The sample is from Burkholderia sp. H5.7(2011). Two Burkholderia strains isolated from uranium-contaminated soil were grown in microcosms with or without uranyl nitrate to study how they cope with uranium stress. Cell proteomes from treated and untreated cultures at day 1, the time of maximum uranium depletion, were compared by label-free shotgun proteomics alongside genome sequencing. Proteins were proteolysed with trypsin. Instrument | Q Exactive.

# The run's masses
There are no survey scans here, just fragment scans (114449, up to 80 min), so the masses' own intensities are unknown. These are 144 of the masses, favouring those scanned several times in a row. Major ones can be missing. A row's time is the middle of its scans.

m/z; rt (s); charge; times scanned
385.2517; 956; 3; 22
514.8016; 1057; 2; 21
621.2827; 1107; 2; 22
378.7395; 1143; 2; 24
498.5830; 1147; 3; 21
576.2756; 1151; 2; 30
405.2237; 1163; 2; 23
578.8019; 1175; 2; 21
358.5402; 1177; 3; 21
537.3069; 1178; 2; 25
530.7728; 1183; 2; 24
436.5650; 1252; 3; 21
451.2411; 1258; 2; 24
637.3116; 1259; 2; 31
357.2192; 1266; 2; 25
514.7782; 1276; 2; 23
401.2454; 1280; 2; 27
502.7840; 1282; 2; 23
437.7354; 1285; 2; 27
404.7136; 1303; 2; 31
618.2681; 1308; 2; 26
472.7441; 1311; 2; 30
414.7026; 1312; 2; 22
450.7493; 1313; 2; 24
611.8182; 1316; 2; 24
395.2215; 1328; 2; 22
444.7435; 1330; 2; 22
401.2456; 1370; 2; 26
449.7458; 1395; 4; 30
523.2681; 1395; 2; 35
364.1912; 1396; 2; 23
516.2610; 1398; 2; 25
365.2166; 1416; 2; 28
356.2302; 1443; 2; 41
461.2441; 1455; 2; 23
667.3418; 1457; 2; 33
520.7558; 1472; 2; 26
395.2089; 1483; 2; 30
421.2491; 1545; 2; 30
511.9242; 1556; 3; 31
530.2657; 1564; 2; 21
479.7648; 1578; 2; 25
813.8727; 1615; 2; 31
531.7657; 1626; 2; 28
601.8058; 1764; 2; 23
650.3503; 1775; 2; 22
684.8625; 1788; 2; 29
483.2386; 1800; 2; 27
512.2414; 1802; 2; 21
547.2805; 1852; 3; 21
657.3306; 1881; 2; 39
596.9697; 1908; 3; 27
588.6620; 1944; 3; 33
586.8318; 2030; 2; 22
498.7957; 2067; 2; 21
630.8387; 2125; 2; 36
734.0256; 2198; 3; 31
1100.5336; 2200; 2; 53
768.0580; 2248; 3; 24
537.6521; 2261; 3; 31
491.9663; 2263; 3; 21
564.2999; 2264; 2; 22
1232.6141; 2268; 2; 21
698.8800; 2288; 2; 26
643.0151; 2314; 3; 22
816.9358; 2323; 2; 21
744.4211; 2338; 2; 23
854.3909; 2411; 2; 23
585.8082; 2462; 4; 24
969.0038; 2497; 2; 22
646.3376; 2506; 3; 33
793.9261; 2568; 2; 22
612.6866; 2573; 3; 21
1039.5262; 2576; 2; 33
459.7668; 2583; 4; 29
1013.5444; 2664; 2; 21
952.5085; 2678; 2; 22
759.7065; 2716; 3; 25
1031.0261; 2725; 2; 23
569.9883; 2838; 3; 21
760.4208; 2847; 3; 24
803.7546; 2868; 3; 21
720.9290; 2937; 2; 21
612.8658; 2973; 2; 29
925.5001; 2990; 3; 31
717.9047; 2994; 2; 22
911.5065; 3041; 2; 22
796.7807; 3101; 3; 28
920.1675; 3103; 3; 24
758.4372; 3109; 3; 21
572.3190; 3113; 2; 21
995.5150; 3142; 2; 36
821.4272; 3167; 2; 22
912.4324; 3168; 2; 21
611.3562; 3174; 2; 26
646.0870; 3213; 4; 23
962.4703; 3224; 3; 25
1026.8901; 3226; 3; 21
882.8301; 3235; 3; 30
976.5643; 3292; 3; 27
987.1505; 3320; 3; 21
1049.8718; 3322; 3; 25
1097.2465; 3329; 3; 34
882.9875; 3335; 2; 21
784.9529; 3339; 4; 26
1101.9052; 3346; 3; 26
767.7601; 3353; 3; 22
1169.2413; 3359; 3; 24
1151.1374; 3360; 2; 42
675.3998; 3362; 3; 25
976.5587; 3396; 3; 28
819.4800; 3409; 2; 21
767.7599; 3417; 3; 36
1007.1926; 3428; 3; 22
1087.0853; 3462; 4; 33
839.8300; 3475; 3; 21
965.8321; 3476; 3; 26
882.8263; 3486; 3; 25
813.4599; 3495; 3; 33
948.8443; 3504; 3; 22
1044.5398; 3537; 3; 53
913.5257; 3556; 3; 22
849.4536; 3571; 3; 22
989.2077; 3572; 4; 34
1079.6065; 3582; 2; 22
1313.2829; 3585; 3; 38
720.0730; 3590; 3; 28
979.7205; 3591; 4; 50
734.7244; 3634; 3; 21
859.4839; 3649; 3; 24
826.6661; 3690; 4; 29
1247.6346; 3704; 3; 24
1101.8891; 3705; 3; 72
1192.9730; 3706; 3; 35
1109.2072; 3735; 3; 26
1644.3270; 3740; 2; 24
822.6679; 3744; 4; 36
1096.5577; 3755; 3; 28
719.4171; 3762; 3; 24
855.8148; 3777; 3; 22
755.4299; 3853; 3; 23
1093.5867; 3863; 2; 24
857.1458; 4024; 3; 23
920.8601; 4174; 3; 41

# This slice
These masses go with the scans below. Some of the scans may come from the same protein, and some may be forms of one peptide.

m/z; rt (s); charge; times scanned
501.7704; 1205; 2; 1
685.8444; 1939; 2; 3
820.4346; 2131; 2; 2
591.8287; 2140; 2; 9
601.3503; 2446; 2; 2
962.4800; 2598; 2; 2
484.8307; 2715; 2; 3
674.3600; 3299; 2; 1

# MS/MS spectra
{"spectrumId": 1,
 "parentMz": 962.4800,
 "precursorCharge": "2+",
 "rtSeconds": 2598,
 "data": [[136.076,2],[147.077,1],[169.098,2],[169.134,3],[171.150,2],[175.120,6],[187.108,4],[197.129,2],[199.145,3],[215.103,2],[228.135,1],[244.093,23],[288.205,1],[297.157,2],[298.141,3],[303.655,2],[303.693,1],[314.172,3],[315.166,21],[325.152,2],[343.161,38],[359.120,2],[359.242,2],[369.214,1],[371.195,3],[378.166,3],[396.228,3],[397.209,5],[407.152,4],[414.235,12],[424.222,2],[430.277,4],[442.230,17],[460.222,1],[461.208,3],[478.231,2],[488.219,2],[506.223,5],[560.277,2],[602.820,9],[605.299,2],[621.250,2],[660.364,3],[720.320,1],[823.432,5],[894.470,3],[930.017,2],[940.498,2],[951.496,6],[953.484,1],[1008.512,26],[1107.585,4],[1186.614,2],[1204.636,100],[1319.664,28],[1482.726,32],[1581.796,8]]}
Ranking:
1. GADVVYDPVGGAYTEAALR	confident, 99%
From: Zinc-containing alcohol dehydrogenase superfamily protein (qorA_2, A0AAE8NEP8, Burkholderia cepacia)
Peak assignments: 136.076 (imm(Y)) | 169.134 (int. PV-CO) | 171.150 (int. VV-CO) | 175.120 (y1) | 187.108 (int. DV-CO) | 197.129 (int. PV) | 199.145 (int. VV) | 215.103 (int. DV) | 244.093 (b3) | 288.205 (y2) | 314.172 (int. DVV) | 315.166 (a4) | 325.152 (b4-H2O) | 343.161 (b4) | 359.242 (y3) | 378.166 (int. VYD) | 414.235 (a5) | 424.222 (b5-H2O) | 430.277 (y4) | 442.230 (b5) | 602.820 (y12++) | 605.299 (b6) | 660.364 (y6) | 720.320 (b7) | 823.432 (y7) | 894.470 (y8) | 951.496 (y9) | 1008.512 (y10) | 1107.585 (y11) | 1186.614 (y12-H2O) | 1204.636 (y12) | 1319.664 (y13) | 1482.726 (y14) | 1581.796 (y15)

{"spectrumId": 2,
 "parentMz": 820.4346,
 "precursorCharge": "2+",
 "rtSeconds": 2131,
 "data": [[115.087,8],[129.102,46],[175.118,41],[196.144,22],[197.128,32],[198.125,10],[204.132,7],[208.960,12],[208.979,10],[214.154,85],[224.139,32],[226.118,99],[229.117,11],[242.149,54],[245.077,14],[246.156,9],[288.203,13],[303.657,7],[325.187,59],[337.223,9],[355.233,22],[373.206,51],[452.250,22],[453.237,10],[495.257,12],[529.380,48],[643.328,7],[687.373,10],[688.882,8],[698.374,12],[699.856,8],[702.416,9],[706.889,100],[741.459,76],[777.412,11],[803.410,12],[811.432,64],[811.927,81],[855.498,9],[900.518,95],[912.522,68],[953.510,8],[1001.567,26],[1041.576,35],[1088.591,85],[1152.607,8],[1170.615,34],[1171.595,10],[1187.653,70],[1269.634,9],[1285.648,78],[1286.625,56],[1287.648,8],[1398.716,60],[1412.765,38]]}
Ranking:
1. QLIDEEGNPDLKLR	confident, 99%
From: Putative iron-sulfur cluster insertion protein ErpA (erpA, A0A1B4PP94, Burkholderia cepacia)
Peak assignments: 175.118 (y1) | 214.154 (a2) | 224.139 (b2-H2O) | 229.117 (int. ID) | 242.149 (b2) | 245.077 (int. DE) | 288.203 (y2) | 337.223 (b3-H2O) | 355.233 (b3) | 452.250 (b4-H2O) | 453.237 (b4-NH3) | 529.380 (y4) | 643.328 (y11++) | 699.856 (y12++) | 741.459 (y6) | 811.432 (precursor-H2O++) | 811.927 (precursor-NH3++) | 855.498 (y7) | 912.522 (y8) | 1041.576 (y9) | 1152.607 (y10-H2O) | 1170.615 (y10) | 1285.648 (y11) | 1398.716 (y12)

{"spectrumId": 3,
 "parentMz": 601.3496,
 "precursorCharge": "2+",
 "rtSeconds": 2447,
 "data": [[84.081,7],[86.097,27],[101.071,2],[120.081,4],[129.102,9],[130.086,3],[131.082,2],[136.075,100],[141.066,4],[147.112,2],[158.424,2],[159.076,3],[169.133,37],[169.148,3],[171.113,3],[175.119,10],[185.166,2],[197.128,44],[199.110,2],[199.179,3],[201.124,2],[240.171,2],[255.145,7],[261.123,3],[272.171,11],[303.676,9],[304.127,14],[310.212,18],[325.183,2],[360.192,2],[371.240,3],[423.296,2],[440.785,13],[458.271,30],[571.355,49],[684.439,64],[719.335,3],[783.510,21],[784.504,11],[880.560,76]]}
Ranking:
1. GTYPVIISVPR	confident, 99%
From: Lipoprotein (WT26_15980, A0A1B4PTY9, Burkholderia cepacia)
Peak assignments: 86.097 (imm(L/I)) | 131.082 (a2) | 136.075 (imm(Y)) | 141.066 (b2-H2O) | 159.076 (b2) | 169.133 (int. PV-CO) | 175.119 (y1) | 197.128 (int. PV) | 201.124 (int. IS) | 255.145 (y2-NH3) | 261.123 (int. YP) | 272.171 (y2) | 304.127 (b3-H2O) | 310.212 (int. PVI) | 360.192 (int. YPV) | 371.240 (y3) | 423.296 (int. PVII) | 440.785 (y8++) | 458.271 (y4) | 571.355 (y5) | 684.439 (y6) | 783.510 (y7) | 880.560 (y8)

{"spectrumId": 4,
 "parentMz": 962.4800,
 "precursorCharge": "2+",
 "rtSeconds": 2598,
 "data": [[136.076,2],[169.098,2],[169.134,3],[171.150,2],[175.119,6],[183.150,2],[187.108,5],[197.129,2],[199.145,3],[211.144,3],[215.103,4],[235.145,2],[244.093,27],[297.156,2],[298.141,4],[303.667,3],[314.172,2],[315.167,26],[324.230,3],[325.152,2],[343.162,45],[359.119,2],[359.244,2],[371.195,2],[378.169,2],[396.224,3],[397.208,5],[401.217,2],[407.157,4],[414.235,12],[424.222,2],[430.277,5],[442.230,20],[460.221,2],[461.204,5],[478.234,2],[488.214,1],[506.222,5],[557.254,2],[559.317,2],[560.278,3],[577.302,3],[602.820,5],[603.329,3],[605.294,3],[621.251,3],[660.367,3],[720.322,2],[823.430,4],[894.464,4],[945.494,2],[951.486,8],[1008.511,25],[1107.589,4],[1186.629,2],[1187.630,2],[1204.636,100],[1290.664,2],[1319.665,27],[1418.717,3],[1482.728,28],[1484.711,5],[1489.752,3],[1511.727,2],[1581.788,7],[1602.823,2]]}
The same precursor as scan 1 and at about the same time. Recurring here: that scan's y9, y10, y11, y12, y12++, y13, y14 and y15.
Ranking:
1. GADVVYDPVGGAYTEAALR	confident, 99%
From: Zinc-containing alcohol dehydrogenase superfamily protein (qorA_2, A0AAE8NEP8, Burkholderia cepacia)
Peak assignments: 136.076 (imm(Y)) | 169.134 (int. PV-CO) | 171.150 (int. VV-CO) | 175.119 (y1) | 187.108 (int. DV-CO) | 197.129 (int. PV) | 199.145 (int. VV) | 215.103 (int. DV) | 244.093 (b3) | 314.172 (int. DVV) | 315.167 (a4) | 325.152 (b4-H2O) | 343.162 (b4) | 359.244 (y3) | 378.169 (int. VYD) | 414.235 (a5) | 424.222 (b5-H2O) | 430.277 (y4) | 442.230 (b5) | 559.317 (y5) | 577.302 (a6) | 602.820 (y12++) | 605.294 (b6) | 660.367 (y6) | 720.322 (b7) | 823.430 (y7) | 894.464 (y8) | 951.486 (y9) | 1008.511 (y10) | 1107.589 (y11) | 1186.629 (y12-H2O) | 1187.630 (y12-H2O M+1) | 1204.636 (y12) | 1319.665 (y13) | 1482.728 (y14) | 1581.788 (y15)

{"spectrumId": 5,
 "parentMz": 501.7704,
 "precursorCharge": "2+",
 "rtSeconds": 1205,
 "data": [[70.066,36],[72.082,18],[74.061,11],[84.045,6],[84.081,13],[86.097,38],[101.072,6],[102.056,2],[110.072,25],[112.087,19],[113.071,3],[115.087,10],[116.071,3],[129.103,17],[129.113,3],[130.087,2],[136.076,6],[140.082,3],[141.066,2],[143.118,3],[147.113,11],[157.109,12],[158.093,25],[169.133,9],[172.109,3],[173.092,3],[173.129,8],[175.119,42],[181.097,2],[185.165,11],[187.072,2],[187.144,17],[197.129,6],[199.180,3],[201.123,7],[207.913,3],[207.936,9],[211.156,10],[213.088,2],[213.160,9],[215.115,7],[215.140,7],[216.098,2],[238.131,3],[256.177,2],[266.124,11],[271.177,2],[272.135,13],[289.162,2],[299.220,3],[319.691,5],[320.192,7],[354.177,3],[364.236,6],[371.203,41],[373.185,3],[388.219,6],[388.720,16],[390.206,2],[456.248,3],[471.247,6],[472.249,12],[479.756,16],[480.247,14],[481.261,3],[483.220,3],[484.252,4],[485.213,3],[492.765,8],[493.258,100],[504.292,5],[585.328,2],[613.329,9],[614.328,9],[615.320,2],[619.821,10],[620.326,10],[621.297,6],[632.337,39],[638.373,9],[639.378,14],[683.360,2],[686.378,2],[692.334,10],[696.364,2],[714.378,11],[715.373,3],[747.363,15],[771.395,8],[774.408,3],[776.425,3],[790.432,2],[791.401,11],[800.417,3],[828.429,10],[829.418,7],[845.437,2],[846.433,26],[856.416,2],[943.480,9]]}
Ranking:
1. RVDELTGGR	confident, 99%
From: Zinc-containing alcohol dehydrogenase superfamily protein (qorA_2, A0AAE8NEP8, Burkholderia cepacia)
Peak assignments: 72.082 (imm(V)) | 74.061 (imm(T)) | 84.045 (imm(E-H2O)) | 86.097 (imm(L/I)) | 102.056 (imm(E)) | 112.087 (imm(R-NH3)) | 129.113 (a1) | 157.109 (y1-H2O) | 158.093 (y1-NH3) | 175.119 (y1) | 187.144 (int. LT-CO) | 197.129 (int. LT-H2O) | 215.115 (y2-NH3) | 215.140 (int. LT) | 216.098 (int. TGG) | 256.177 (b2) | 272.135 (y3-NH3) | 289.162 (y3) | 354.177 (b3-NH3) | 371.203 (b3) | 373.185 (y4-NH3) | 390.206 (y4) | 483.220 (b4-NH3) | 492.765 (precursor-H2O++) | 493.258 (precursor-NH3++) | 613.329 (b5) | 614.328 (y6-H2O) | 632.337 (y6) | 696.364 (b6-H2O) | 714.378 (b6) | 747.363 (y7) | 771.395 (b7) | 828.429 (b8) | 846.433 (y8)

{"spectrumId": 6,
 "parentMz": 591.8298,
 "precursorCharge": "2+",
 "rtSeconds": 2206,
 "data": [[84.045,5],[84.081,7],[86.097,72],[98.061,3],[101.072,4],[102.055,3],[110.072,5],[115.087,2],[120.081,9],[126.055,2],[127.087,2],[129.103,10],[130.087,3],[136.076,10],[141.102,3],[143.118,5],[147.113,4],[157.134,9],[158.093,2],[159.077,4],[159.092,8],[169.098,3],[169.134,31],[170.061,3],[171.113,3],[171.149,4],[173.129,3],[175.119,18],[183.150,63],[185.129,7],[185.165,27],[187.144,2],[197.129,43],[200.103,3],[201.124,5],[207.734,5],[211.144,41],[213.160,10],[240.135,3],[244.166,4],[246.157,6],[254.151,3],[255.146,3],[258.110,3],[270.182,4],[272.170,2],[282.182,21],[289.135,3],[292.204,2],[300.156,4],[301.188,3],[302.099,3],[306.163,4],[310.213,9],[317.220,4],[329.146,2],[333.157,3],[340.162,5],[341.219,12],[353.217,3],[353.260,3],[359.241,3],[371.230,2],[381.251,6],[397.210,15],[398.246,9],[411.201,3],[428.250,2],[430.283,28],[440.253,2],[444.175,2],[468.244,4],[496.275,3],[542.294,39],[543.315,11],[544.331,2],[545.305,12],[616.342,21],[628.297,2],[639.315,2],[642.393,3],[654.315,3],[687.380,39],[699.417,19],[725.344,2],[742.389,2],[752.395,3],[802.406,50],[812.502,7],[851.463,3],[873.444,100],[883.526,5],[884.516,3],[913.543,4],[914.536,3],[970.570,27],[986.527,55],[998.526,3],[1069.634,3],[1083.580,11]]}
Ranking:
1. VPLAGAT[Formyl]DAIAR	leaning, 80%
From: Zinc-containing alcohol dehydrogenase superfamily protein (qorA_2, A0AAE8NEP8, Burkholderia cepacia), if the peptide is right
Peak assignments: 86.097 (imm(L/I)) | 157.134 (int. LA-CO) | 158.093 (y1-NH3) | 169.134 (a2) | 175.119 (y1) | 183.150 (int. PL-CO) | 185.129 (int. LA) | 197.129 (b2) | 200.103 (int. AGA) | 211.144 (int. PL) | 246.157 (y2) | 258.110 (int. GAT[Formyl]) | 282.182 (int. PLA) | 292.204 (b3-H2O) | 300.156 (int. DAI) | 310.213 (b3) | 329.146 (int. AGAT[Formyl]) | 359.241 (y3) | 381.251 (b4) | 430.283 (y4) | 542.294 (y11++) | 545.305 (y5) | 802.406 (y8) | 873.444 (y9) | 986.527 (y10) | 1083.580 (y11)

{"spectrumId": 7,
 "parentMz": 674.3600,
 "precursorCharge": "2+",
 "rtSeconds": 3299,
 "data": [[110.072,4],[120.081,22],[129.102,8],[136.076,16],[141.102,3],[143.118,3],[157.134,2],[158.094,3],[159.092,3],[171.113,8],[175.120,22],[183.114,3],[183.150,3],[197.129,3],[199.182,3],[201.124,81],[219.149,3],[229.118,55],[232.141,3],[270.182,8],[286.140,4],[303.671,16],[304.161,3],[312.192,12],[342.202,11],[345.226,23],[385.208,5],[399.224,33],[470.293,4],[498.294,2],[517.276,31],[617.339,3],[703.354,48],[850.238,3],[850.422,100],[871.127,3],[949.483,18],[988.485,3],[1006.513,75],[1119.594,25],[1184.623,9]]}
Ranking:
1. DILGVFWGDAVR	confident, 99%
From: Zinc-containing alcohol dehydrogenase superfamily protein (qorA_2, A0AAE8NEP8, Burkholderia cepacia)
Peak assignments: 120.081 (imm(F)) | 143.118 (int. LG-CO) | 158.094 (y1-NH3) | 159.092 (imm(W)) | 171.113 (int. LG) | 175.120 (y1) | 201.124 (a2) | 229.118 (b2) | 270.182 (int. LGV) | 286.140 (int. DAV) | 342.202 (b3) | 345.226 (y3) | 399.224 (b4) | 498.294 (b5) | 517.276 (y5) | 703.354 (y6) | 850.422 (y7) | 949.483 (y8) | 1006.513 (y9) | 1119.594 (y10)

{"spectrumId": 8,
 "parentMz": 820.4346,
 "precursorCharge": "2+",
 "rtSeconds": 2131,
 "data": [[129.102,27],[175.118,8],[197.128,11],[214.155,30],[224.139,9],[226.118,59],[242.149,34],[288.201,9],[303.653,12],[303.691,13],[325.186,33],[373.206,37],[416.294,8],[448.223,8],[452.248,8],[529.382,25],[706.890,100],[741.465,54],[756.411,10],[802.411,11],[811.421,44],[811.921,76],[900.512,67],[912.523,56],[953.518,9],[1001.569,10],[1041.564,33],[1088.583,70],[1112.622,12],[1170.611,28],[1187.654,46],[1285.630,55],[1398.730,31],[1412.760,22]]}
Same precursor as scan 2 and at about the same time. The peaks in common include scan 2's y2, y4, y6, y8, y9, y10, y11 and y12.
Ranking:
1. QLIDEEGNPDLKLR	confident, 99%
From: Putative iron-sulfur cluster insertion protein ErpA (erpA, A0A1B4PP94, Burkholderia cepacia)
Peak assignments: 175.118 (y1) | 214.155 (a2) | 224.139 (b2-H2O) | 242.149 (b2) | 288.201 (y2) | 416.294 (y3) | 452.248 (b4-H2O) | 529.382 (y4) | 741.465 (y6) | 756.411 (y13++) | 811.421 (precursor-H2O++) | 811.921 (precursor-NH3++) | 912.523 (y8) | 1041.564 (y9) | 1170.611 (y10) | 1285.630 (y11) | 1398.730 (y12)

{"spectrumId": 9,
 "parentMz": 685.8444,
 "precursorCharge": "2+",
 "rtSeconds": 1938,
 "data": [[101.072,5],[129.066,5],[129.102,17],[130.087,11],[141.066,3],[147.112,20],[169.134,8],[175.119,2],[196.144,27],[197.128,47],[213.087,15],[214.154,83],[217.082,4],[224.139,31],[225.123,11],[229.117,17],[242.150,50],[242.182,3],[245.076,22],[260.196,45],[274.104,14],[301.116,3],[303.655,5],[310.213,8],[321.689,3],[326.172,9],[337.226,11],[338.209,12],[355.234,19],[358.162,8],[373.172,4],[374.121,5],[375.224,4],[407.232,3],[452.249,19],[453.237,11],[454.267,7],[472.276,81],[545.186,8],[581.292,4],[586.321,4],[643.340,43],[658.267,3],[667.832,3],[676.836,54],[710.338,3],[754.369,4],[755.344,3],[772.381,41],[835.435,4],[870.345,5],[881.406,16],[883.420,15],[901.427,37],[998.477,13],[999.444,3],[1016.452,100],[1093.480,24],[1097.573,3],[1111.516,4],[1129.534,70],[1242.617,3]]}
Relative to scan 2, the neutral mass is about 269.18 Da lighter. Recurring here: that scan's b2 and b3. Moved by the same mass: that scan's y4 to 260.196 (y2 here), y6 to 472.276 (y4 here), y7 to 586.321 (y5 here), y8 to 643.340 (y6 here), y9 to 772.381 (y7 here).
Ranking:
1. QLIDEEGNPDLK	confident, 99%
From: Putative iron-sulfur cluster insertion protein ErpA (erpA, A0A1B4PP94, Burkholderia cepacia)
Peak assignments: 101.072 (a1) | 129.102 (y1-H2O) | 130.087 (y1-NH3) | 147.112 (y1) | 213.087 (int. PD) | 214.154 (a2) | 217.082 (int. DE-CO) | 224.139 (b2-H2O) | 225.123 (b2-NH3) | 229.117 (int. ID) | 242.150 (b2) | 245.076 (int. DE) | 260.196 (y2) | 301.116 (int. EGN) | 326.172 (int. PDL) | 337.226 (b3-H2O) | 338.209 (b3-NH3) | 355.234 (b3) | 358.162 (int. IDE) | 374.121 (int. DEE) | 375.224 (y3) | 452.249 (b4-H2O) | 453.237 (b4-NH3) | 454.267 (y4-H2O) | 472.276 (y4) | 581.292 (b5-H2O) | 586.321 (y5) | 643.340 (y6) | 676.836 (precursor-H2O++) | 710.338 (b6-H2O) | 754.369 (y7-H2O) | 772.381 (y7) | 881.406 (b8-H2O) | 883.420 (y8-H2O) | 901.427 (y8) | 1016.452 (y9) | 1093.480 (b10-H2O) | 1111.516 (y10-H2O) | 1129.534 (y10) | 1242.617 (y11)

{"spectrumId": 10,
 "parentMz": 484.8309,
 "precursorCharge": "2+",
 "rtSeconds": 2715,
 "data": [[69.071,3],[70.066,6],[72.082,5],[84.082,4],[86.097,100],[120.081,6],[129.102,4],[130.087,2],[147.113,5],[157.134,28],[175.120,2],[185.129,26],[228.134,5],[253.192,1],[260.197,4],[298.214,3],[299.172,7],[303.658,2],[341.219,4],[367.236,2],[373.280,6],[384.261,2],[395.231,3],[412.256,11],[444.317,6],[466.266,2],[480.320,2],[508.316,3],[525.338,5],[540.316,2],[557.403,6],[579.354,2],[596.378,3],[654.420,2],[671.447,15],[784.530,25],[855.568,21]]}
Ranking:
1. IALNLALLK	confident, 99%
From: Zinc-containing alcohol dehydrogenase superfamily protein (qorA_2, A0AAE8NEP8, Burkholderia cepacia)
Peak assignments: 84.082 (imm(K-NH3)) | 86.097 (imm(L/I)) | 129.102 (y1-H2O) | 130.087 (y1-NH3) | 147.113 (y1) | 157.134 (a2) | 185.129 (b2) | 228.134 (int. LN) | 260.197 (y2) | 298.214 (b3) | 299.172 (int. ALN) | 341.219 (int. LNL) | 373.280 (y3) | 384.261 (a4) | 395.231 (b4-NH3) | 412.256 (b4) | 444.317 (y4) | 508.316 (b5-NH3) | 525.338 (b5) | 557.403 (y5) | 579.354 (b6-NH3) | 596.378 (b6) | 654.420 (y6-NH3) | 671.447 (y6) | 784.530 (y7) | 855.568 (y8)

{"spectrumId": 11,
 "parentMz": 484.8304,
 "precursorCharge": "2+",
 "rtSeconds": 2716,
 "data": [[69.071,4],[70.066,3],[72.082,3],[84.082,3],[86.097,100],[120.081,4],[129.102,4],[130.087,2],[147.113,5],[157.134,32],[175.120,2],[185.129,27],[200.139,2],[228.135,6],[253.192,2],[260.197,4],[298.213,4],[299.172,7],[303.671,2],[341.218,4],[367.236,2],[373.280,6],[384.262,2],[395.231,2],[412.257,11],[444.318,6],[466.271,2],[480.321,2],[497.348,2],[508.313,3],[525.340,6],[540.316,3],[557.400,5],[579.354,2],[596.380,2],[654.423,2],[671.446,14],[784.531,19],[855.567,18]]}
Same precursor as scan 10 and at about the same time. Shared peaks include that scan's y1, y2, y3, y4, y5, y6, y7 and y8.
Ranking:
1. IALNLALLK	confident, 99%
From: Zinc-containing alcohol dehydrogenase superfamily protein (qorA_2, A0AAE8NEP8, Burkholderia cepacia)
Peak assignments: 84.082 (imm(K-NH3)) | 86.097 (imm(L/I)) | 129.102 (y1-H2O) | 130.087 (y1-NH3) | 147.113 (y1) | 157.134 (a2) | 185.129 (b2) | 200.139 (int. LN-CO) | 228.135 (int. LN) | 260.197 (y2) | 298.213 (b3) | 299.172 (int. ALN) | 341.218 (int. LNL) | 373.280 (y3) | 384.262 (a4) | 395.231 (b4-NH3) | 412.257 (b4) | 444.318 (y4) | 497.348 (a5) | 508.313 (b5-NH3) | 525.340 (b5) | 557.400 (y5) | 579.354 (b6-NH3) | 596.380 (b6) | 654.423 (y6-NH3) | 671.446 (y6) | 784.531 (y7) | 855.567 (y8)

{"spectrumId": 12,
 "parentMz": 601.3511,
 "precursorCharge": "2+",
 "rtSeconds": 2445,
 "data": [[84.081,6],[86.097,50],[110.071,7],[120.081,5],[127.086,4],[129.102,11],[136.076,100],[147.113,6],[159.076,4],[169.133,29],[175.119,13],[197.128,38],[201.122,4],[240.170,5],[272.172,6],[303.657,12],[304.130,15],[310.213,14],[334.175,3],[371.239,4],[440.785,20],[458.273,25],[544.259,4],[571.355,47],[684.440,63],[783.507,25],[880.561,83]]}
Same precursor as scan 3 and at about the same time. Shared peaks include scan 3's y2, y3, y4, y5, y6, y7, y8 and y8++.
Ranking:
1. GTYPVIISVPR	confident, 99%
From: Lipoprotein (WT26_15980, A0A1B4PTY9, Burkholderia cepacia)
Peak assignments: 86.097 (imm(L/I)) | 136.076 (imm(Y)) | 159.076 (b2) | 169.133 (int. PV-CO) | 175.119 (y1) | 197.128 (int. PV) | 201.122 (int. IS) | 272.172 (y2) | 304.130 (b3-H2O) | 310.213 (int. PVI) | 371.239 (y3) | 440.785 (y8++) | 458.273 (y4) | 571.355 (y5) | 684.440 (y6) | 783.507 (y7) | 880.561 (y8)

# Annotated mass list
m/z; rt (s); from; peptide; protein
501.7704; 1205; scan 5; RVDELTGGR; Zinc-containing alcohol dehydrogenase superfamily protein (A0AAE8NEP8)
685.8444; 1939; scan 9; QLIDEEGNPDLK; erpA
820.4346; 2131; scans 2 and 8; QLIDEEGNPDLKLR; erpA
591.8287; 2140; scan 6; VPLAGAT[Formyl]DAIAR (uncertain); Zinc-containing alcohol dehydrogenase superfamily protein (A0AAE8NEP8), if the peptide is right
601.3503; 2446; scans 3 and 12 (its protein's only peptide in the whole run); GTYPVIISVPR; Lipoprotein (A0A1B4PTY9) (rests on one peptide)
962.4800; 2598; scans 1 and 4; GADVVYDPVGGAYTEAALR; Zinc-containing alcohol dehydrogenase superfamily protein (A0AAE8NEP8)
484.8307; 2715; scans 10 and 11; IALNLALLK; Zinc-containing alcohol dehydrogenase superfamily protein (A0AAE8NEP8)
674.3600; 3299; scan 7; DILGVFWGDAVR; Zinc-containing alcohol dehydrogenase superfamily protein (A0AAE8NEP8)

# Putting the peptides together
- Scans 1, 4, 5, 7, 10 and 11: 4 peptides of Zinc-containing alcohol dehydrogenase superfamily protein (qorA_2, A0AAE8NEP8, Burkholderia cepacia). These scans cover residues 199-226, 247-255 and 258-269 of its 326 residues. Scan 6 may belong here too.
- Scans 2, 8 and 9: 2 peptides of Putative iron-sulfur cluster insertion protein ErpA (erpA, A0A1B4PP94, Burkholderia cepacia). These scans cover residues 31-44 of its 124 residues.